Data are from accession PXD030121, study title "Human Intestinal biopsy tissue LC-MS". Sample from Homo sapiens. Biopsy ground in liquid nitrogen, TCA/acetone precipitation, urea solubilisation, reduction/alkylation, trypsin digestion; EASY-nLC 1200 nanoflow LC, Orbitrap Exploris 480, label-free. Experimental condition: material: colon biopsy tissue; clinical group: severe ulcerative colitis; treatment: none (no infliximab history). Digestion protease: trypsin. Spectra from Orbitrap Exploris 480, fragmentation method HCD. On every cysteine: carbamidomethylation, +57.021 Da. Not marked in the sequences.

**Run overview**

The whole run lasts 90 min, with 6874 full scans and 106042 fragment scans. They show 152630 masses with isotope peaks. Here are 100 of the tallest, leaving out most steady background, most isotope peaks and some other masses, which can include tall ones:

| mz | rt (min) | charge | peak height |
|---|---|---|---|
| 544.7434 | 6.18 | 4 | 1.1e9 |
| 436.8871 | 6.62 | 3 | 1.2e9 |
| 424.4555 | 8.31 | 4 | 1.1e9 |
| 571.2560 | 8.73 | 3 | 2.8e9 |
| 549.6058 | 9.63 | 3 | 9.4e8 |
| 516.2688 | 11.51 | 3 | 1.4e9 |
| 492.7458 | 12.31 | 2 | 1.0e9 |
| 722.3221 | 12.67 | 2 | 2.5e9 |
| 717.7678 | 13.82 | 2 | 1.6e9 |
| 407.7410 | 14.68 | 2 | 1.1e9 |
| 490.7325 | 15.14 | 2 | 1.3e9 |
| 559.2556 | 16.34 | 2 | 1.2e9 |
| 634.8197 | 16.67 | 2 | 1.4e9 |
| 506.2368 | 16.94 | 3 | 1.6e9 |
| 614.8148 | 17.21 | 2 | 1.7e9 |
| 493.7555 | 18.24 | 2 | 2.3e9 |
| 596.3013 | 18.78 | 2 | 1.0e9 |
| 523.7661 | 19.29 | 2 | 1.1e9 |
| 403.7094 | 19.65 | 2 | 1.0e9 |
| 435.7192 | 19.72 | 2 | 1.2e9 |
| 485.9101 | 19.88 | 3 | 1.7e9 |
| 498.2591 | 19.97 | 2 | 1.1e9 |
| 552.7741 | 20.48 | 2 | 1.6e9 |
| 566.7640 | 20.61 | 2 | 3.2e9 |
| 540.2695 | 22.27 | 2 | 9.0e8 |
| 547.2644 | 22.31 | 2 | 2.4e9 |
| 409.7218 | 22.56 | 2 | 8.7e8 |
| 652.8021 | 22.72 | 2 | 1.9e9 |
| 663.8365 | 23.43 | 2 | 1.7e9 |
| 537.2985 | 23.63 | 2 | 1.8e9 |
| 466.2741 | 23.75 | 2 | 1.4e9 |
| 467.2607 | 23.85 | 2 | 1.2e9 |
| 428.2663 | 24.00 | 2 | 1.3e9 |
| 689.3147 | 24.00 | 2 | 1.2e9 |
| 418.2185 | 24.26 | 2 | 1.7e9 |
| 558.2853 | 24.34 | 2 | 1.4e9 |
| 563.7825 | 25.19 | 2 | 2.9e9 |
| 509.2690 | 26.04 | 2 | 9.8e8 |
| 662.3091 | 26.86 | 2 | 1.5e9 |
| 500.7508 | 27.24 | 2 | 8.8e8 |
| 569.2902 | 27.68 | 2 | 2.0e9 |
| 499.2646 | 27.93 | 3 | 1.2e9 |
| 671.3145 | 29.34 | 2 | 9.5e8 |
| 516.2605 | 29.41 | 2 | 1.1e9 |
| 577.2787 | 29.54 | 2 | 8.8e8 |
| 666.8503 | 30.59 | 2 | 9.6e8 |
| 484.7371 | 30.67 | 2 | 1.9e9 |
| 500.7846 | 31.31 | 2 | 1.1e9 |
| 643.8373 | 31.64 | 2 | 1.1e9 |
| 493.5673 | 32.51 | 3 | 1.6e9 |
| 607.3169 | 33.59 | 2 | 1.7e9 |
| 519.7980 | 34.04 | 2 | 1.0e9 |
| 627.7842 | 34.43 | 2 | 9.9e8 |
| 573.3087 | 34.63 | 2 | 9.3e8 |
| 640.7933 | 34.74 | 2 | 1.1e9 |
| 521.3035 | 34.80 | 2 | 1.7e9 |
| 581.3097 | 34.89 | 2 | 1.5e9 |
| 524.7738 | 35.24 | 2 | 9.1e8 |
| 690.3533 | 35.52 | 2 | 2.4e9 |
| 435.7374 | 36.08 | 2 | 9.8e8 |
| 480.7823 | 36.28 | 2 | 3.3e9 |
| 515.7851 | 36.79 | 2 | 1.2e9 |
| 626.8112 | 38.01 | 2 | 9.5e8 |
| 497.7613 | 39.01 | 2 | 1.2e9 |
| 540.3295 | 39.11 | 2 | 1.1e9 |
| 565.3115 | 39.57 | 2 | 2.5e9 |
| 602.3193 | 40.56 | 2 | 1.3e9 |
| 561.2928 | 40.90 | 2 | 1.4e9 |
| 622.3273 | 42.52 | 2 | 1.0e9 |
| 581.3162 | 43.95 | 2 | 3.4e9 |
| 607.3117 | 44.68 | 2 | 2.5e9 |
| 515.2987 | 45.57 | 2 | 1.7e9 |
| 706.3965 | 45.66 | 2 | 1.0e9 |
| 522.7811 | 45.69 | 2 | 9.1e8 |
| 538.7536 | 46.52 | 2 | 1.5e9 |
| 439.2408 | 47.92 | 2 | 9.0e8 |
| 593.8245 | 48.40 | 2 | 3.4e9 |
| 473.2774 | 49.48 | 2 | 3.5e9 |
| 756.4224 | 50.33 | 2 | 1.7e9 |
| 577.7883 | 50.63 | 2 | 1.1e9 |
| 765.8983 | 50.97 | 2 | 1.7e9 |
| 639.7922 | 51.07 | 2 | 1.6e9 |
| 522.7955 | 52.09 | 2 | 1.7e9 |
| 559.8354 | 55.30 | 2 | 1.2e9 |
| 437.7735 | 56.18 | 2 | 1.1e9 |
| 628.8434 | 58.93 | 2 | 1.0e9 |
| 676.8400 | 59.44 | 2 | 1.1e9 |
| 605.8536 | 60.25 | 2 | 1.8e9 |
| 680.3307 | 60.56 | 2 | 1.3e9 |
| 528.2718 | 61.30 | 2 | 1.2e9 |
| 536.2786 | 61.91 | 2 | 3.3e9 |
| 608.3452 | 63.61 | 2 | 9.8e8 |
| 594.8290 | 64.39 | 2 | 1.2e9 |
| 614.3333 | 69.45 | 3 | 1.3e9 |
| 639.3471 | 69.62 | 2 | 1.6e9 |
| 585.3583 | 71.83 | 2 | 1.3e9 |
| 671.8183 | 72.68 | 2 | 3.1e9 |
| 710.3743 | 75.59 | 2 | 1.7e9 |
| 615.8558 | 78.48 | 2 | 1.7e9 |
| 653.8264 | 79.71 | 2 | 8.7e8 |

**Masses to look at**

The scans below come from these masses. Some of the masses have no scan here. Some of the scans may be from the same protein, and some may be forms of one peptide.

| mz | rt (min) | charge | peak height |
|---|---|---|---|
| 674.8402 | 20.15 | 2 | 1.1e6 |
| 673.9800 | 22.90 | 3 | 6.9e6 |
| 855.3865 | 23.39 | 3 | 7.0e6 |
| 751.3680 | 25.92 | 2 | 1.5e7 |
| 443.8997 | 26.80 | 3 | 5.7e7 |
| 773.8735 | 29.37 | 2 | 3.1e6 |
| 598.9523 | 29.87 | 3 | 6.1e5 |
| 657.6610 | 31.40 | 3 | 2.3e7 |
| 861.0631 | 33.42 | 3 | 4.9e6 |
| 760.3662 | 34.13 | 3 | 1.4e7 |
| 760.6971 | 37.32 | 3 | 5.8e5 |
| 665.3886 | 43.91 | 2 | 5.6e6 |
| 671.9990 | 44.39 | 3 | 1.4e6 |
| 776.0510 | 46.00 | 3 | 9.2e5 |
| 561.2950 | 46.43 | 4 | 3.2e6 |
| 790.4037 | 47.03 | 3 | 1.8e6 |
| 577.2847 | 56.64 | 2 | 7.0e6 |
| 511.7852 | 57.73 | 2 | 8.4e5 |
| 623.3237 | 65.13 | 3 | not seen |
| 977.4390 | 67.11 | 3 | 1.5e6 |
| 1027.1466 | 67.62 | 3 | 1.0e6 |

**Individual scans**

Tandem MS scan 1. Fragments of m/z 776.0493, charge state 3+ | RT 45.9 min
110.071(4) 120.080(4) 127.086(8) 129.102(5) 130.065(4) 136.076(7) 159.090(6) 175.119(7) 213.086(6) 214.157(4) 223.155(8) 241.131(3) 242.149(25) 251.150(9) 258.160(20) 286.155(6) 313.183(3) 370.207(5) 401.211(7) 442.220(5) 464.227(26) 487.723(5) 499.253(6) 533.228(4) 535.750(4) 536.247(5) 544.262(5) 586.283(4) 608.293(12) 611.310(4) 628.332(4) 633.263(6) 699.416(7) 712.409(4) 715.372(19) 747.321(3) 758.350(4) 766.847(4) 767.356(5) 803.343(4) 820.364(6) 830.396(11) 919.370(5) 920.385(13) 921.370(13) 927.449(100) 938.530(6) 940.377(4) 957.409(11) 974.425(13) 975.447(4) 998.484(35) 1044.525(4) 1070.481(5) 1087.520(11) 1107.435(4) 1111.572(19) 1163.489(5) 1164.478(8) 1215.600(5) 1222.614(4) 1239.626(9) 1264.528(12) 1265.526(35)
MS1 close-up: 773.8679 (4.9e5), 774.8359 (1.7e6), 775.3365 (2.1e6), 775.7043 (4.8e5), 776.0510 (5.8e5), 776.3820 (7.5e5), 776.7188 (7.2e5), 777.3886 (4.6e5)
Peak labels: 175.119 y1 +R, 401.211 y3 +PE, 628.332 y6 +GGL, 715.372 y7 +S, 830.396 y8 +D, 927.449 y9 +P, 464.227 y9++, 998.484 y10 +A, 1111.572 y11 +I, 1239.626 y12 +Q, 242.149 b2 +IQ, 370.207 b3 +Q, 499.253 b4 +E, 586.283 b5 +S, 803.343 b7 +GC, 974.425 b8 +K(carb), 487.723 b8++, 1087.520 b9 +I, 544.262 b9++, 1215.600 b10 +Q, 608.293 b10++, 286.155 y2-H2O, 611.310 y6-NH3, 1222.614 y12-NH3, 957.409 b8-NH3, 1070.481 b9-NH3, 535.750 b9-NH3++, 214.157 a2, 213.086 int PD, 313.183 int QIA, 536.247 b9-NH3++ isotope
Candidate peptides:
1. IQQESGCK(carb)IQIAPDSGGLPER [probable, 90%]
From: Far upstream element-binding protein 1 (FUBP1, Q96AE4)

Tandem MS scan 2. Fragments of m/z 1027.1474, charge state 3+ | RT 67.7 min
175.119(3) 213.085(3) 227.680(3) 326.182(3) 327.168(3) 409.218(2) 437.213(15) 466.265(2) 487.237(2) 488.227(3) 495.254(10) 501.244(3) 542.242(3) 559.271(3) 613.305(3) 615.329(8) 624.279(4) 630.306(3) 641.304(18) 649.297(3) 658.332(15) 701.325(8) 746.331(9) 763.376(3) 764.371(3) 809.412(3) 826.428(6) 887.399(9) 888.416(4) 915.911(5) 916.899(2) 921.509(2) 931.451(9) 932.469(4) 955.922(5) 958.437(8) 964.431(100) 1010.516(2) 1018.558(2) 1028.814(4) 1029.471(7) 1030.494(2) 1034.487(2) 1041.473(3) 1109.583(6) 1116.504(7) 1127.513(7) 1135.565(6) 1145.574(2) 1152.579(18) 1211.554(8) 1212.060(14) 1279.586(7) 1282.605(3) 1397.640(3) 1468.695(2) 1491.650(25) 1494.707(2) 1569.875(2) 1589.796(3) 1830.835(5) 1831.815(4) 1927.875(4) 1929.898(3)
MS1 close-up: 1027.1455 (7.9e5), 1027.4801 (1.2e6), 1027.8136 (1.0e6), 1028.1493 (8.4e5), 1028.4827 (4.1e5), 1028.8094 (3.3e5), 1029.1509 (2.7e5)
Peak labels: 175.119 y1 +R, 501.244 y3 +YY, 701.325 y5 +AE, 887.399 y6 +W, 958.437 y7 +A, 1029.471 y8 +A, 1116.504 y9 +S, 1279.586 y10 +Y, 1491.650 y12 +PD, 746.331 y12++, 915.911 y16++, 1927.875 y17 +P, 964.431 y17++, 1127.513 y21++, 1211.554 y23++ +PA, 488.227 b4, 559.271 b5 +A, 658.332 b6 +V, 826.428 b8 +PA, 1152.579 b12, 955.922 y17-NH3++, 542.242 b5-NH3, 641.304 b6-NH3, 1135.565 b12-NH3, 213.085 int PD, 327.168 int APTG, 437.213 int PPGGQ, 495.254 int PAPTGA, 1212.060 y23++ isotope
Candidate peptides:
1. K(carb)MGQAVPAPTGAPPGGQPDYSAAWAEYYR [probable, 85%]
From: Far upstream element-binding protein 1 (FUBP1, Q96AE4)

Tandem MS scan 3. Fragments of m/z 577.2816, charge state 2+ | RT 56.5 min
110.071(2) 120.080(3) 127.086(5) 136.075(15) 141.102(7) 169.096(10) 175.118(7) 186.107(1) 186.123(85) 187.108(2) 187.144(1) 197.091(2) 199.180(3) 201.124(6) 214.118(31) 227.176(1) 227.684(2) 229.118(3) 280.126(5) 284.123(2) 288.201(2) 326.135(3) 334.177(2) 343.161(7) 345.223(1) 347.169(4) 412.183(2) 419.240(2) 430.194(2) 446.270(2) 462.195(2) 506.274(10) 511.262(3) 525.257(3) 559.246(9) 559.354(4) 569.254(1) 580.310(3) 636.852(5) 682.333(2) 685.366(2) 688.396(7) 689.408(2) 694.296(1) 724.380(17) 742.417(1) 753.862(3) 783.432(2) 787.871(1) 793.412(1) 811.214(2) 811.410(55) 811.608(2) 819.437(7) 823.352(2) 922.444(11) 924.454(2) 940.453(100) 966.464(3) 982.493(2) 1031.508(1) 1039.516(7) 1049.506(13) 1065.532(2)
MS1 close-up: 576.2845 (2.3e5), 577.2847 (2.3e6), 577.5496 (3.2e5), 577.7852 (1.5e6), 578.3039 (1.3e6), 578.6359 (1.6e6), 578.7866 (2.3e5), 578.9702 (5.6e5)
Peak labels: 175.118 y1 +R, 288.201 y2 +L, 419.240 y3 +M, 506.274 y4 +S, 724.380 y6 +FA, 811.410 y7 +S, 940.453 y8 +E, 1039.516 y9 +V, 214.118 b2 +NV, 343.161 b3 +E, 430.194 b4 +S, 922.444 y8-H2O, 511.262 y9-H2O++, 197.091 b2-NH3, 326.135 b3-NH3, 412.183 b4-H2O, 559.246 b5-H2O, 186.123 a2, 201.124 int VE-CO, 229.118 int VE, 120.080 immonium F
Candidate peptides:
1. NVESFASMLR [probable, 90%]
From: Small ribosomal subunit protein bS1m (MRPS28, Q9Y2Q9)

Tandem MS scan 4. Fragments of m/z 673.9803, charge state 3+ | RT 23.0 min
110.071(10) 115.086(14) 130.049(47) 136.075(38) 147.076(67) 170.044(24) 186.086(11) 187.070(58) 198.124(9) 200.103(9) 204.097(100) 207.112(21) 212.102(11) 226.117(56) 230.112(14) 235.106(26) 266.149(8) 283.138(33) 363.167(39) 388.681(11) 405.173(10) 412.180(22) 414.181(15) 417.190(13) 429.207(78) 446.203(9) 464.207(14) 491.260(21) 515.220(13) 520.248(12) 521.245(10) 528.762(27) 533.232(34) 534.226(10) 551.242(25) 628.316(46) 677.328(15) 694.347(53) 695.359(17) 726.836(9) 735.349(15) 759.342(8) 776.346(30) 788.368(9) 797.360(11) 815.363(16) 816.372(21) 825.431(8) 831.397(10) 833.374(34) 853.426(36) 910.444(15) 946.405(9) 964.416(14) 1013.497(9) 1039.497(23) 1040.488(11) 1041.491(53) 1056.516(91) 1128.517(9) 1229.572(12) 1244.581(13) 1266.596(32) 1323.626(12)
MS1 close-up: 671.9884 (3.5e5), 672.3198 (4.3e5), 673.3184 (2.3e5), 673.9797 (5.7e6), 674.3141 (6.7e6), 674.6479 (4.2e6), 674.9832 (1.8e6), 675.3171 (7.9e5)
Peak labels: 147.076 y1 +Q, 204.097 y2 +G, 429.207 y4 +PQ, 694.347 y7 +PPA, 1056.516 y10 +PQH, 528.762 y10++, 1244.581 y12 +GM, 735.349 y14++ +PQ, 235.106 b2 +YA, 363.167 b3 +Q, 464.207 b4 +T, 551.242 b5 +S, 776.346 b7 +PQ, 833.374 b8 +G, 964.416 b9 +M, 130.049 y1-NH3, 186.086 y2-H2O, 187.070 y2-NH3, 412.180 y4-NH3, 677.328 y7-NH3, 1039.497 y10-NH3, 520.248 y10-NH3++, 726.836 y14-NH3++, 446.203 b4-H2O, 533.232 b5-H2O, 815.363 b8-H2O, 946.405 b9-H2O, 207.112 a2, 198.124 int PQ-CO, 200.103 int AQ, 212.102 int QT-H2O, 226.117 int PQ, 230.112 int QT, 266.149 int PPA, 283.138 int PQG, 414.181 int PQGM, 491.260 int PPAPQ, 628.316 int PQHPPA, 110.071 immonium H, 136.075 immonium Y
Candidate peptides:
1. YAQTSPQGMPQHPPAPQGQ [secure, 99%]
From: Far upstream element-binding protein 1 (FUBP1, Q96AE4)

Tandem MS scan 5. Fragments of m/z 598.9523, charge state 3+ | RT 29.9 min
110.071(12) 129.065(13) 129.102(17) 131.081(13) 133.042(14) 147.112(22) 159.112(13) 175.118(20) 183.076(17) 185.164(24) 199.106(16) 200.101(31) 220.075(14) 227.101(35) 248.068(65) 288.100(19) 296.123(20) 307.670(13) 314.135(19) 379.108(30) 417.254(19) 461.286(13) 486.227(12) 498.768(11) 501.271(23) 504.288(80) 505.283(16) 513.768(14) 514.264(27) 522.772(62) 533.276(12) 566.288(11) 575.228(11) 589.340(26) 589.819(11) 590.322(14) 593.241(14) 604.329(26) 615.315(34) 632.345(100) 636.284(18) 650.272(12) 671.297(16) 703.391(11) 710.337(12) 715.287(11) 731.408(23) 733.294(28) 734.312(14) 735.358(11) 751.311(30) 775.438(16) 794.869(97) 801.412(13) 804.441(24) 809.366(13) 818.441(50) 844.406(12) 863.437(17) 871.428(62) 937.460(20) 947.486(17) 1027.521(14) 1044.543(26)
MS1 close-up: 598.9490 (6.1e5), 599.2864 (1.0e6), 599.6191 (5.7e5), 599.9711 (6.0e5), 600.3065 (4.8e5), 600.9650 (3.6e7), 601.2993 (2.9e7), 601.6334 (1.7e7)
Peak labels: 175.118 y1 +R, 417.254 y3 +AK(carb), 504.288 y4 +S, 632.345 y5 +Q, 731.408 y6 +V, 818.441 y7 +S, 947.486 y8 +E, 1044.543 y9 +P, 522.772 y9++, 248.068 b2 +SC, 379.108 b3 +M, 593.241 b5 +LT, 650.272 b6 +G, 751.311 b7 +T, 615.315 y5-NH3, 307.670 y5-H2O++, 801.412 y7-NH3, 1027.521 y9-NH3, 513.768 y9-H2O++, 514.264 y9-NH3++, 575.228 b5-H2O, 733.294 b7-H2O, 220.075 a2, 199.106 int TP, 227.101 int PE, 296.123 int PES-H2O, 314.135 int PES, 133.042 immonium C(cam)
Candidate peptides:
1. SCMLTGTPESVQSAK(carb)R [probable, 90%]
From: Far upstream element-binding protein 1 (FUBP1, Q96AE4)

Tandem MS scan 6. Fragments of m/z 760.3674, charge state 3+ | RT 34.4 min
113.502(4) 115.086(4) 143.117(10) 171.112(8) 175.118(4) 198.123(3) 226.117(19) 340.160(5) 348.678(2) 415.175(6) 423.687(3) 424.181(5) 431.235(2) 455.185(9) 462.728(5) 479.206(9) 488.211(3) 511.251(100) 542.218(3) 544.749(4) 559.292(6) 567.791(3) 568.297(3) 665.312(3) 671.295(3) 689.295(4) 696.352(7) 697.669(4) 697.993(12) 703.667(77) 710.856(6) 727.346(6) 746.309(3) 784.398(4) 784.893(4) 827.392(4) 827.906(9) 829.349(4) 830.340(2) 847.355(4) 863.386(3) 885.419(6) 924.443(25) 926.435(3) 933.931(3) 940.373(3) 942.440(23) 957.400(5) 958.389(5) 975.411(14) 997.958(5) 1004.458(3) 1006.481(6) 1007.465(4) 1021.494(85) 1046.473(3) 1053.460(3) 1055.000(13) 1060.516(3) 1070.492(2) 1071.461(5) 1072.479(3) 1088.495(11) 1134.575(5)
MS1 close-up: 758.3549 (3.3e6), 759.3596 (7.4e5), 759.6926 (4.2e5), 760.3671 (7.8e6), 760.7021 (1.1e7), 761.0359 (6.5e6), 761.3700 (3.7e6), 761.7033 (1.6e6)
Peak labels: 175.118 y1 +R, 431.235 y3 +QQ, 559.292 y4 +Q, 696.352 y5 +H, 348.678 y5++, 827.392 y6 +M, 924.443 y7 +P, 462.728 y7++, 1021.494 y8 +P, 511.251 y8++, 1134.575 y9 +L, 567.791 y9++, 710.856 y12++ +GTQ, 784.398 y13++ +F, 827.906 y14++ +S, 885.419 y15++ +D, 942.440 y16++ +N, 1055.000 y18++ +PQ, 703.667 y18+++, 727.346 y19+++ +A, 171.112 b2 +VA, 1004.458 y8-NH3, 933.931 y16-NH3++, 997.958 y17-NH3++, 1046.473 y18-NH3++, 143.117 a2, 198.123 int PQ-CO, 226.117 int PQ, 340.160 int PQN, 455.185 int PQND, 542.218 int PQNDS, 568.297 y9++ isotope, 784.893 y13++ isotope
Candidate peptides:
1. VAPQNDSFGTQLPPMHQQQR [secure, 99%]
From: a variant or close relative of Far upstream element-binding protein 1 (FUBP1, Q96AE4)

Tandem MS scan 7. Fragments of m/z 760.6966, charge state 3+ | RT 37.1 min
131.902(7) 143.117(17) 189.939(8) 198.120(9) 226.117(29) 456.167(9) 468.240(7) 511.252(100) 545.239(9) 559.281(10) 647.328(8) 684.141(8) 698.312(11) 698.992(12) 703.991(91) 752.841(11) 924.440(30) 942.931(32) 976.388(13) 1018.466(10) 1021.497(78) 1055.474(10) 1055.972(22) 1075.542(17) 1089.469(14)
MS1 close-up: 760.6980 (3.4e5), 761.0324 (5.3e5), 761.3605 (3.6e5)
Peak labels: 924.440 y7, 1021.497 y8 +P, 511.252 y8++, 942.931 y16++, 1055.474 y18++ +PQ, 703.991 y18+++, 559.281 y9-NH3++, 143.117 a2, 226.117 int PQ, 1055.972 y18++ isotope
Candidate peptides:
1. VAPQNDSFGTQ(deam)LPPMHQQQR [outside chance, 25%]
From: a variant or close relative of Far upstream element-binding protein 1 (FUBP1, Q96AE4), if the peptide is right

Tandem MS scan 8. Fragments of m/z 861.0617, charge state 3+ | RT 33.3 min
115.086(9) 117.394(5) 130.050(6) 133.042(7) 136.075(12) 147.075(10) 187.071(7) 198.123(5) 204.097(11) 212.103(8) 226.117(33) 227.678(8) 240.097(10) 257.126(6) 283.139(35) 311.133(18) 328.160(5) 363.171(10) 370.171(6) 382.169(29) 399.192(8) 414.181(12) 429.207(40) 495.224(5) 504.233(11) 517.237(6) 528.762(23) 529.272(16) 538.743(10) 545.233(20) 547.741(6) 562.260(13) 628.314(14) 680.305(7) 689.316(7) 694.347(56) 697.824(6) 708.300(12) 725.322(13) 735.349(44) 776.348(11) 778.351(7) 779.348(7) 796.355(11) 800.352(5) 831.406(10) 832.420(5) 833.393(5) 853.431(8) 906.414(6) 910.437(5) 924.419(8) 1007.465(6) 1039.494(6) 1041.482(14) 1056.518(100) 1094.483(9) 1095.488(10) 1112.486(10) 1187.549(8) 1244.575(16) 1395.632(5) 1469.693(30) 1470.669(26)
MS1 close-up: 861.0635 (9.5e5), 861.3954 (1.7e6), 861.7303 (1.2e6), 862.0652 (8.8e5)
Against scan 4, this peptide measures about 561.24 Da heavier. Shared peaks include scan 4's y1, y2, y4, y7, y10, y10++, y12 and y14++. Shifted by that mass: that scan's b2 to 796.355 (b7 here), b3 to 924.419 (b8 here), b5 to 1112.486 (b10 here).
Peak labels: 147.075 y1 +Q, 204.097 y2 +G, 429.207 y4 +PQ, 694.347 y7 +PPA, 831.406 y8 +H, 1056.518 y10 +PQ, 528.762 y10++, 1187.549 y11 +M, 1244.575 y12 +G, 1469.693 y14 +PQ, 735.349 y14++, 257.126 b2 +QQ, 328.160 b3 +A, 399.192 b4 +A, 562.260 b5 +Y, 725.322 b6 +Y, 796.355 b7 +A, 924.419 b8 +Q, 1112.486 b10 +TS, 1041.482 b19++, 130.050 y1-NH3, 187.071 y2-NH3, 1039.494 y10-NH3, 240.097 b2-NH3, 311.133 b3-NH3, 382.169 b4-NH3, 545.233 b5-NH3, 708.300 b6-NH3, 778.351 b7-H2O, 906.414 b8-H2O, 1007.465 b9-H2O, 1094.483 b10-H2O, 198.123 int PQ-CO, 226.117 int PQ, 283.139 int PQG, 370.171 int SPQG, 414.181 int PQGM, 628.314 int PQHPPA, 136.075 immonium Y, 1095.488 b10-H2O isotope
Candidate peptides:
1. QQAAYYAQTSPQGMPQHPPAPQGQ [secure, 99%]
From: Far upstream element-binding protein 1 (FUBP1, Q96AE4)

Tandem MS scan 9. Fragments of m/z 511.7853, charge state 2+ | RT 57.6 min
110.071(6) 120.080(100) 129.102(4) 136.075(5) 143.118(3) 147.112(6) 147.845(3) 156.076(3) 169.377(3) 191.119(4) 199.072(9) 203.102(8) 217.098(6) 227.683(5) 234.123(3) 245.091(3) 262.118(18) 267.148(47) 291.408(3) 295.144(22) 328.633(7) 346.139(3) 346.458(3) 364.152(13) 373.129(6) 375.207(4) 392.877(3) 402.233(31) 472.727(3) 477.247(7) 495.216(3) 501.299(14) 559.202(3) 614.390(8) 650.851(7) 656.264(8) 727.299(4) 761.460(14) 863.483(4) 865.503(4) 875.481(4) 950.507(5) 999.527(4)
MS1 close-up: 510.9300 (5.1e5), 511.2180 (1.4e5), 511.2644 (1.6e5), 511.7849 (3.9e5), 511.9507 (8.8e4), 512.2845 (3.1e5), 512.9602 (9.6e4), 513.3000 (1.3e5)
Peak labels: 147.112 y1 +K, 402.233 y4 +PTG, 501.299 y5 +V, 614.390 y6 +I, 761.460 y7 +F, 875.481 y8 +N, 262.118 b2 +FN, 129.102 y1-H2O, 245.091 b2-NH3, 234.123 a2, 120.080 immonium F
Candidate peptides:
1. FNFIVPTGK [secure, 99%]
From: Far upstream element-binding protein 1 (FUBP1, Q96AE4)

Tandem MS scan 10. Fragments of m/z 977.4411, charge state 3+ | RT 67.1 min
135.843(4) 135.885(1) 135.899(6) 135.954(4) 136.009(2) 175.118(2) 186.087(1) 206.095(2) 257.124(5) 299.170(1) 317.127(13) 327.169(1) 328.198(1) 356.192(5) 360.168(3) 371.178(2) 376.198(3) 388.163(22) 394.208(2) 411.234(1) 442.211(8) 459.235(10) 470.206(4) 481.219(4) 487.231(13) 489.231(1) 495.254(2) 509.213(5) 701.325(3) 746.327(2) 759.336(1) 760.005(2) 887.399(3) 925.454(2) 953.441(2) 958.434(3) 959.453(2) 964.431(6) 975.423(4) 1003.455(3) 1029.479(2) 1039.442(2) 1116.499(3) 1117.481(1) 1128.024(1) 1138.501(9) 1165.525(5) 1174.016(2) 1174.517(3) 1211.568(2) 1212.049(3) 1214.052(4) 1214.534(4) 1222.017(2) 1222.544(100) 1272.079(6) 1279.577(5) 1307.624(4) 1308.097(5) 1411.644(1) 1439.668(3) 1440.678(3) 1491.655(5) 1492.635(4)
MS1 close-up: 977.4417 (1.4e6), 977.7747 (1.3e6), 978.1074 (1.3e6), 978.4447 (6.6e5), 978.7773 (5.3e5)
Peak labels: -
Candidate peptides: unassigned

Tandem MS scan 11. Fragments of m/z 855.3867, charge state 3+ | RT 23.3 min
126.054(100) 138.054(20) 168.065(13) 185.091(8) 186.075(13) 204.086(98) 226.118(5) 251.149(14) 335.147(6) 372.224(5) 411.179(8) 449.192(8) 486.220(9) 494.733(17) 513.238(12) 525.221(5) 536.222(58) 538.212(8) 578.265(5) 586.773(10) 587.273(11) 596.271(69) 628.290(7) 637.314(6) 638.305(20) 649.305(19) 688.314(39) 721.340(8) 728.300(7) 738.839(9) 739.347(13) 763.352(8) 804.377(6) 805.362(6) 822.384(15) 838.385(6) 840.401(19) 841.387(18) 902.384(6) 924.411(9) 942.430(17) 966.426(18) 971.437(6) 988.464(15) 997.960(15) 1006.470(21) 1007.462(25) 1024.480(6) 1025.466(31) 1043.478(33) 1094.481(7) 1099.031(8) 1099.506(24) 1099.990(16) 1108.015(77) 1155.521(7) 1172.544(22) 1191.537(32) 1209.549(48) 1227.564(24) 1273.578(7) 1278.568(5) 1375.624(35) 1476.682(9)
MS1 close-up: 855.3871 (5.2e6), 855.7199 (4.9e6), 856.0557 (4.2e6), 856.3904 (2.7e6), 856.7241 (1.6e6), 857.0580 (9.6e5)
Peak labels: -
Candidate peptides: unassigned

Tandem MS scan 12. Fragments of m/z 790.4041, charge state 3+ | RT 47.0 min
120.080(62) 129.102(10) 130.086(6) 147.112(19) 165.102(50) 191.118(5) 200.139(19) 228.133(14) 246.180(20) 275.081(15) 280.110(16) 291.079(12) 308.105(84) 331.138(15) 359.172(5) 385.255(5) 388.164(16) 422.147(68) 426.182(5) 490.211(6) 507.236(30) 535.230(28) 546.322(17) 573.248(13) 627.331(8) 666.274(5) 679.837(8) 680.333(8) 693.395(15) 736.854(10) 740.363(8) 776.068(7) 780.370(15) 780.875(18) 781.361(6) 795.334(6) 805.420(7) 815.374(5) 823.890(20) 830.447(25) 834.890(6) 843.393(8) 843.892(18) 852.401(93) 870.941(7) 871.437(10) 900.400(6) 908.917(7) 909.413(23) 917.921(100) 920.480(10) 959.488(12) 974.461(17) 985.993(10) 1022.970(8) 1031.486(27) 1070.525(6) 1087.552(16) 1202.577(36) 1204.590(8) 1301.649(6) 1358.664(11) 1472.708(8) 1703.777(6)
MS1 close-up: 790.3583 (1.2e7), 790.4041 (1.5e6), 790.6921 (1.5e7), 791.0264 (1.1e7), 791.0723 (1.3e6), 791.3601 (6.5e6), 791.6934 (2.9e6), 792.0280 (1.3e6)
Peak labels: 385.255 y3 +PLR, 627.331 y12++, 805.420 y15++ +IQD, 870.941 y16++ +M, 920.480 y17++ +V, 985.993 y18++ +M, 228.133 b3 +AGV, 871.437 b17++, 740.363 y14-NH3++, 191.118 b4-H2O++, 200.139 a3
Candidate peptides:
1. AGVK(carb)MVMIQDGPQNTGADKPLR [uncertain, 40%]
From: Far upstream element-binding protein 1 (FUBP1, Q96AE4), if the peptide is right

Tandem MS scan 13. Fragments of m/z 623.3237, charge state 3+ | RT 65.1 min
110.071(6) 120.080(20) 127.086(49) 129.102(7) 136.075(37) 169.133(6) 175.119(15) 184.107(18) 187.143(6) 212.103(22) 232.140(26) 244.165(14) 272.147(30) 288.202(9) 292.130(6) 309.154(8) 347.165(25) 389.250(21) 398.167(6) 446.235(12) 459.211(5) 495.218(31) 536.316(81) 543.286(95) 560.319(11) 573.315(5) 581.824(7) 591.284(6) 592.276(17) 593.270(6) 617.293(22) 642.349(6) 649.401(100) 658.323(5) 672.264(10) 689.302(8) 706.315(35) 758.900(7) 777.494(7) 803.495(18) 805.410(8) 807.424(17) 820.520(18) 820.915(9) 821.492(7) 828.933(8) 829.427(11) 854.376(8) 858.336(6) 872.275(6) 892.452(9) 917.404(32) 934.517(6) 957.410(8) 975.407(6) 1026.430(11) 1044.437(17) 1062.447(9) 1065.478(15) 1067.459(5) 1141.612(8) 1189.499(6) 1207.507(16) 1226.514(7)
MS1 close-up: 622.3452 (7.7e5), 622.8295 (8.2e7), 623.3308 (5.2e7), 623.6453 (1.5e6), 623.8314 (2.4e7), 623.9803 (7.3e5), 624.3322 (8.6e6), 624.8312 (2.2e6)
Peak labels: 175.119 y1 +R, 288.202 y2 +I, 389.250 y3 +T, 536.316 y4 +F, 649.401 y5 +L, 581.824 y9++, 828.933 y14++, 212.103 b2 +NP, 309.154 b3 +P, 591.284 b6 +PNA, 706.315 b7 +D, 917.404 b9 +PN, 934.517 y7-NH3, 573.315 y9-NH3++, 292.130 b3-NH3, 184.107 a2, 398.167 int PNAD, 495.218 int PPNAD, 120.080 immonium F
Candidate peptides:
1. NPPPNADPNMK(carb)LFTIR [probable, 90%]
From: Far upstream element-binding protein 1 (FUBP1, Q96AE4)

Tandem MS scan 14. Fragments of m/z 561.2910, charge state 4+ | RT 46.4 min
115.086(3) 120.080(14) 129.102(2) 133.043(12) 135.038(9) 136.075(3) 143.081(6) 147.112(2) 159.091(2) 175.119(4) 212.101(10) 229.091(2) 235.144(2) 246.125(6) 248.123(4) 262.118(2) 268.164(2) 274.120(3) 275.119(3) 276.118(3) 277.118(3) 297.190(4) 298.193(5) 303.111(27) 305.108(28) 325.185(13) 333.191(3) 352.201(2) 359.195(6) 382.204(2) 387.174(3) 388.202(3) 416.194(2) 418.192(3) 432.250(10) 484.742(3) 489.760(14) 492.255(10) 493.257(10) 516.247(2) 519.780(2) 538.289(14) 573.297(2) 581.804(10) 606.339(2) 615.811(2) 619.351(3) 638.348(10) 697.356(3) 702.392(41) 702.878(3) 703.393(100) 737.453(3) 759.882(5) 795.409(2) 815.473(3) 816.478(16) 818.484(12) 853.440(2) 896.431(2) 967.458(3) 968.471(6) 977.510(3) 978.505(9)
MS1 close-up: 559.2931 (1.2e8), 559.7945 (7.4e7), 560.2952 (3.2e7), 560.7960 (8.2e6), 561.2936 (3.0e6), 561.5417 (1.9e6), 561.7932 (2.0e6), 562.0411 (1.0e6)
Peak labels: 175.119 y1 +R, 432.250 y7++, 978.505 y8 +N(deam), 489.760 y8++, 538.289 y9++ +P, 359.195 y9+++, 581.804 y10++ +S, 388.202 y10+++, 638.348 y11++ +I, 759.882 y14++ +DGA, 795.409 y15++ +A, 268.164 b3 +GPI, 896.431 b9, 967.458 b10 +A, 573.297 y10-NH3++, 159.091 immonium W
Candidate peptides:
1. GPIAQWADGAISPN(deam)GHRPQLR [secure, 98%]
From: WASH complex subunit 2C (WASHC2C, Q9Y4E1) (or a close relative)

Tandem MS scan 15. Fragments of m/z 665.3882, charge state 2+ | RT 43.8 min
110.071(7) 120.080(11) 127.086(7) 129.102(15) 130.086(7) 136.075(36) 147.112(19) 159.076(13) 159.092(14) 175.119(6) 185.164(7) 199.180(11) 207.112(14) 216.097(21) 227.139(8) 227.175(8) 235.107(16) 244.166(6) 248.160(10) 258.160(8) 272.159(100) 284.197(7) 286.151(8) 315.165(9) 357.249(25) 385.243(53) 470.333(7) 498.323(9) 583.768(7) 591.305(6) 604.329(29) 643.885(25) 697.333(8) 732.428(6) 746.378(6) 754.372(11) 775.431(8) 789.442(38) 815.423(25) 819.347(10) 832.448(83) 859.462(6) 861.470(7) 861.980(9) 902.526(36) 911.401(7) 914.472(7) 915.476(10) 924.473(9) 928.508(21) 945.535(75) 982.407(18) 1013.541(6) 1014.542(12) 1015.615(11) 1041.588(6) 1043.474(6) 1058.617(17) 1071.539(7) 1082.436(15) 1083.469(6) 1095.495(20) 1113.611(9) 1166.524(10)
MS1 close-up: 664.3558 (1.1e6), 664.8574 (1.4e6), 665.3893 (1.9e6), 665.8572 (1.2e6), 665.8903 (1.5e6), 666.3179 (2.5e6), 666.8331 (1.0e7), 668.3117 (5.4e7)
Peak labels: 147.112 y1 +K, 604.329 y6, 775.431 y7 +K(carb), 832.448 y8 +G, 945.535 y9 +I, 1058.617 y10 +I, 159.076 b2 +TG, 272.159 b3 +L, 385.243 b4 +I, 498.323 b5 +I, 129.102 y1-H2O, 130.086 y1-NH3, 815.423 y8-NH3, 928.508 y9-NH3, 1041.588 y10-NH3, 244.166 a3, 357.249 a4, 470.333 a5, 199.180 int LI-CO, 227.175 int LI, 284.197 int GLI, 286.151 int GK(carb)G
Candidate peptides:
1. TGLIIGK(carb)GGETIK [probable, 90%]
From: Far upstream element-binding protein 1 (FUBP1, Q96AE4)

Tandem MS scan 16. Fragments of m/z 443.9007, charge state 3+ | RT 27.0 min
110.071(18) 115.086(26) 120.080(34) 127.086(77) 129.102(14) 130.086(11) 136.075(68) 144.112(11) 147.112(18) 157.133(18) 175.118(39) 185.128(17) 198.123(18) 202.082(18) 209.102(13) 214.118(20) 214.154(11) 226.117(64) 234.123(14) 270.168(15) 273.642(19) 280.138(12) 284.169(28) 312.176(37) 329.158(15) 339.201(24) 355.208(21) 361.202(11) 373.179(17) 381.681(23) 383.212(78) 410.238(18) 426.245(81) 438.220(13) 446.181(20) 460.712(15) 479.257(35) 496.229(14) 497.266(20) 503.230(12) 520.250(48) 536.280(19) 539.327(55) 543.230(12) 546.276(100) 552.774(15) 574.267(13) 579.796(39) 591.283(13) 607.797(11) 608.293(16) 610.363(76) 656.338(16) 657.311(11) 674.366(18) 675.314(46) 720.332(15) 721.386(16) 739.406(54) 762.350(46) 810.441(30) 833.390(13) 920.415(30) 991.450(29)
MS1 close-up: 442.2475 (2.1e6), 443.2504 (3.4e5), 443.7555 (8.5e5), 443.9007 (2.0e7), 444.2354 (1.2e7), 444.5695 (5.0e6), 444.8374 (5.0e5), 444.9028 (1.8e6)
Peak labels: -
Candidate peptides: unassigned

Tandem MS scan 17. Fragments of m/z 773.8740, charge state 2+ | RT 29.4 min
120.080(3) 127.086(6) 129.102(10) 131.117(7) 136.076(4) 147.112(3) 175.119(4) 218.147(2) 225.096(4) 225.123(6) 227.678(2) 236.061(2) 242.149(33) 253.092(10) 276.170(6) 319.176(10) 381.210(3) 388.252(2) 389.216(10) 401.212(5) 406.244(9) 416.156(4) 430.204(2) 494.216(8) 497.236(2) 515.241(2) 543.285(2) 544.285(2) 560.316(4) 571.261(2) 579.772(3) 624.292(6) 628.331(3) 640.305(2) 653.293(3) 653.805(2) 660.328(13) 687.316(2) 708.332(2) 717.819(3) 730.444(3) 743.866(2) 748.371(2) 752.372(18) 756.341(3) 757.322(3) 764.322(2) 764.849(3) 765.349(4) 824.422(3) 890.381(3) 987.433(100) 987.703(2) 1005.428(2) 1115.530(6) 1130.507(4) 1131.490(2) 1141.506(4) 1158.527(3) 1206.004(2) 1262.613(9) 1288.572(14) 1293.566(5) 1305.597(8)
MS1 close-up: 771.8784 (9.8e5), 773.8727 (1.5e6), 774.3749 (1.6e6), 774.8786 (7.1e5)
Peak labels: 175.119 y1 +R, 401.212 y3 +PE, 660.328 y6 +GTT, 890.381 y8 +DD, 987.433 y9 +P, 494.216 y9++, 1158.527 y10 +K(carb), 579.772 y10++, 1305.597 y11 +F, 242.149 b2 +IQ, 389.216 b3 +F, 560.316 b4 +K(carb), 1141.506 y10-NH3, 571.261 y10-NH3++, 1288.572 y11-NH3, 708.332 y12-H2O++, 225.123 b2-NH3, 543.285 b4-NH3, 319.176 int FK(carb), 544.285 int QFK(carb)P, 120.080 immonium F
Candidate peptides:
1. IQFK(carb)PDDGTTPER [probable, 90%]
From: Far upstream element-binding protein 1 (FUBP1, Q96AE4)

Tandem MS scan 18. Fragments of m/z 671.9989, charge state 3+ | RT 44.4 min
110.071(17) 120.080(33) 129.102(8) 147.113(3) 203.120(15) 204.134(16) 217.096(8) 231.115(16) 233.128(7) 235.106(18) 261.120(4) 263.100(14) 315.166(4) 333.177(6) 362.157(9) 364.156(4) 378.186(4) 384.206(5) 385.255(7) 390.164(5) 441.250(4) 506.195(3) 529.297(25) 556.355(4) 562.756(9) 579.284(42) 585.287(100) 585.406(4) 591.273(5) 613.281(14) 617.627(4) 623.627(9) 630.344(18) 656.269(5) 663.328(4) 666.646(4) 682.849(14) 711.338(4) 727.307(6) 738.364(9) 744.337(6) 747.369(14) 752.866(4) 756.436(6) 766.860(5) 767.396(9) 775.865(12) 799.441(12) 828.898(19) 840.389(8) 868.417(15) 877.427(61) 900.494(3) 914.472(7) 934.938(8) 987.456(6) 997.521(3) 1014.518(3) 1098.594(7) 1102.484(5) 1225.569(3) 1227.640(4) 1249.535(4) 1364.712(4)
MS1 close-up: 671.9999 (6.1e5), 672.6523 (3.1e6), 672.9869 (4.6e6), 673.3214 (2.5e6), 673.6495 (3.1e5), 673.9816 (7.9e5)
Peak labels: 385.255 y3 +PLR, 556.355 y4 +K(carb), 799.441 y7 +GAD, 900.494 y8 +T, 231.115 b2 +MV, 362.157 b3 +M, 585.287 b5-H2O, 203.120 a2
Candidate peptides:
1. MVMIQDGPQNTGADK(carb)PLR [uncertain, 40%]
From: Far upstream element-binding protein 1 (FUBP1, Q96AE4), if the peptide is right

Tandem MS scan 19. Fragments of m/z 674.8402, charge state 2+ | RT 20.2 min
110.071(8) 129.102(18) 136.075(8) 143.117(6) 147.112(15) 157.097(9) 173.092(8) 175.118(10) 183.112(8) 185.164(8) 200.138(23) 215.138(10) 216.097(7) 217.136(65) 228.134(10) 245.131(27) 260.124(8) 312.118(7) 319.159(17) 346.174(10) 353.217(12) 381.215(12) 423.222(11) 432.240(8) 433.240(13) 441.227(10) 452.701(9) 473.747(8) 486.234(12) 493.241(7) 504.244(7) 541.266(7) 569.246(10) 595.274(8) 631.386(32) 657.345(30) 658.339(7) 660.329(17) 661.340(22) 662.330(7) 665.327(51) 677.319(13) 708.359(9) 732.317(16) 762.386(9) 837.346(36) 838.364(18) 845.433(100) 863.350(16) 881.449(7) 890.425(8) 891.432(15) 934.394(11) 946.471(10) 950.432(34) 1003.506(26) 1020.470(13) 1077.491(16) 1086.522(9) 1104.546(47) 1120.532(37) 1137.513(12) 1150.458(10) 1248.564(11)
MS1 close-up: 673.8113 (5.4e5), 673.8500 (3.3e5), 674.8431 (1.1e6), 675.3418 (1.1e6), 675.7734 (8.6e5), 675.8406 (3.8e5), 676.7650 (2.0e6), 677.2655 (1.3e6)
Peak labels: 147.112 y1 +K, 433.240 y4 +QSA, 845.433 y8, 423.222 y8++, 946.471 y9 +T, 473.747 y9++, 1003.506 y10 +G, 1104.546 y11 +T, 245.131 b2 +ML, 346.174 b3 +T, 504.244 b5 +GT, 129.102 y1-H2O, 200.138 y2-H2O, 493.241 y10-H2O++, 1086.522 y11-H2O, 486.234 b5-H2O, 217.136 a2, 260.124 int TGT
Candidate peptides:
1. MLTGTPESVQSAK [secure, 99%]
From: Far upstream element-binding protein 1 (FUBP1, Q96AE4)

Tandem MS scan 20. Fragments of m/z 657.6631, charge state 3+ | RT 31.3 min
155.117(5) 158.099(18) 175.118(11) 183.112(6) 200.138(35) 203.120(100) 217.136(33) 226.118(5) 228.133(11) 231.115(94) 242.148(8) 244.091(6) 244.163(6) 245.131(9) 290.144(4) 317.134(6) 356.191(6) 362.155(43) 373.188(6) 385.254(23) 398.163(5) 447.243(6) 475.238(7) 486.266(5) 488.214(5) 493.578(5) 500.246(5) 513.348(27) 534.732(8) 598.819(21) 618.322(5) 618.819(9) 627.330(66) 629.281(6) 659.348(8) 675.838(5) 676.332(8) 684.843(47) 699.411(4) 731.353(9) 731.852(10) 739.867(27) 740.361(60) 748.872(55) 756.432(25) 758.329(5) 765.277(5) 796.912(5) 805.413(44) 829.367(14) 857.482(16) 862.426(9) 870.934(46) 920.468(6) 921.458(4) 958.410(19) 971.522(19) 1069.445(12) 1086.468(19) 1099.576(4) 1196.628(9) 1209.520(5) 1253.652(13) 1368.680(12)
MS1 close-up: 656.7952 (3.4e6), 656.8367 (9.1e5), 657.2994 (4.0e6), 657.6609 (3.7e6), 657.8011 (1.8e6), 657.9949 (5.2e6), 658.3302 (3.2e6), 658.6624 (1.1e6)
Peak labels: 175.118 y1 +R, 385.254 y3 +PL, 513.348 y4 +K, 699.411 y6 +AD, 756.432 y7 +G, 857.482 y8 +T, 971.522 y9 +N, 486.266 y9++, 1099.576 y10 +Q, 1196.628 y11 +P, 598.819 y11++, 1253.652 y12 +G, 627.330 y12++, 1368.680 y13 +D, 684.843 y13++, 748.872 y14++ +Q, 805.413 y15++ +I, 870.934 y16++ +M, 920.468 y17++ +V, 231.115 b2 +MV, 362.155 b3 +M, 475.238 b4 +I, 618.322 y12-H2O++, 618.819 y12-NH3++, 675.838 y13-H2O++, 676.332 y13-NH3++, 739.867 y14-H2O++, 740.361 y14-NH3++, 862.426 y16-NH3++, 203.120 a2, 447.243 a4, 217.136 int MI-CO, 226.118 int PQ, 242.148 int IQ, 244.091 int QD, 245.131 int MI, 373.188 int MIQ, 398.163 int QDGP, 488.214 int MIQD
Candidate peptides:
1. MVMIQDGPQNTGADKPLR [secure, 99%]
From: Far upstream element-binding protein 1 (FUBP1, Q96AE4)

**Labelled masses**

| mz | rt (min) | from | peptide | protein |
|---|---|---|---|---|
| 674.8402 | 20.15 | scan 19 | MLTGTPESVQSAK | FUBP1 |
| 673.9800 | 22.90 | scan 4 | YAQTSPQGMPQHPPAPQGQ | FUBP1 |
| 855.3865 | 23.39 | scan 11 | unlabelled | - |
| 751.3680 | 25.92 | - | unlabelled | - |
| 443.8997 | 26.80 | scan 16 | unlabelled | - |
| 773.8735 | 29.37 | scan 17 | IQFK(carb)PDDGTTPER | FUBP1 |
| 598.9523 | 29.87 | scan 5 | SCMLTGTPESVQSAK(carb)R | FUBP1 |
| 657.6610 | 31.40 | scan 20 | MVMIQDGPQNTGADKPLR | FUBP1 |
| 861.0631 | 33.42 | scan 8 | QQAAYYAQTSPQGMPQHPPAPQGQ | FUBP1 |
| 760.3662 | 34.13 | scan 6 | VAPQNDSFGTQLPPMHQQQR | a variant or close relative of FUBP1 |
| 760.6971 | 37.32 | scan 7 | VAPQNDSFGTQ(deam)LPPMHQQQR (only a guess) | a variant or close relative of FUBP1, if the peptide is right |
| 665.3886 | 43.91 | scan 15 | TGLIIGK(carb)GGETIK | FUBP1 |
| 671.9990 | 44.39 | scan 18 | MVMIQDGPQNTGADK(carb)PLR (only a guess) | FUBP1, if the peptide is right |
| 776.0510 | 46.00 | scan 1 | IQQESGCK(carb)IQIAPDSGGLPER | FUBP1 |
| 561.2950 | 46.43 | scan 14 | GPIAQWADGAISPN(deam)GHRPQLR | WASHC2C (or a close relative) |
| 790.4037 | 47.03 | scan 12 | AGVK(carb)MVMIQDGPQNTGADKPLR (only a guess) | FUBP1, if the peptide is right |
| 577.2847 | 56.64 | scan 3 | NVESFASMLR | MRPS28 |
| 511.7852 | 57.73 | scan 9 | FNFIVPTGK | FUBP1 |
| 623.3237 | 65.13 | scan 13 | NPPPNADPNMK(carb)LFTIR | FUBP1 |
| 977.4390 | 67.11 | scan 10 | unlabelled | - |
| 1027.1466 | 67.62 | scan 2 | K(carb)MGQAVPAPTGAPPGGQPDYSAAWAEYYR | FUBP1 |

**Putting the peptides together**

- Scans 1, 2, 4, 5, 6, 8, 9, 13, 15, 17, 19 and 20: 12 peptides of Far upstream element-binding protein 1 (FUBP1, Q96AE4) or of its close relatives. Scans 7, 12 and 18 may belong here too.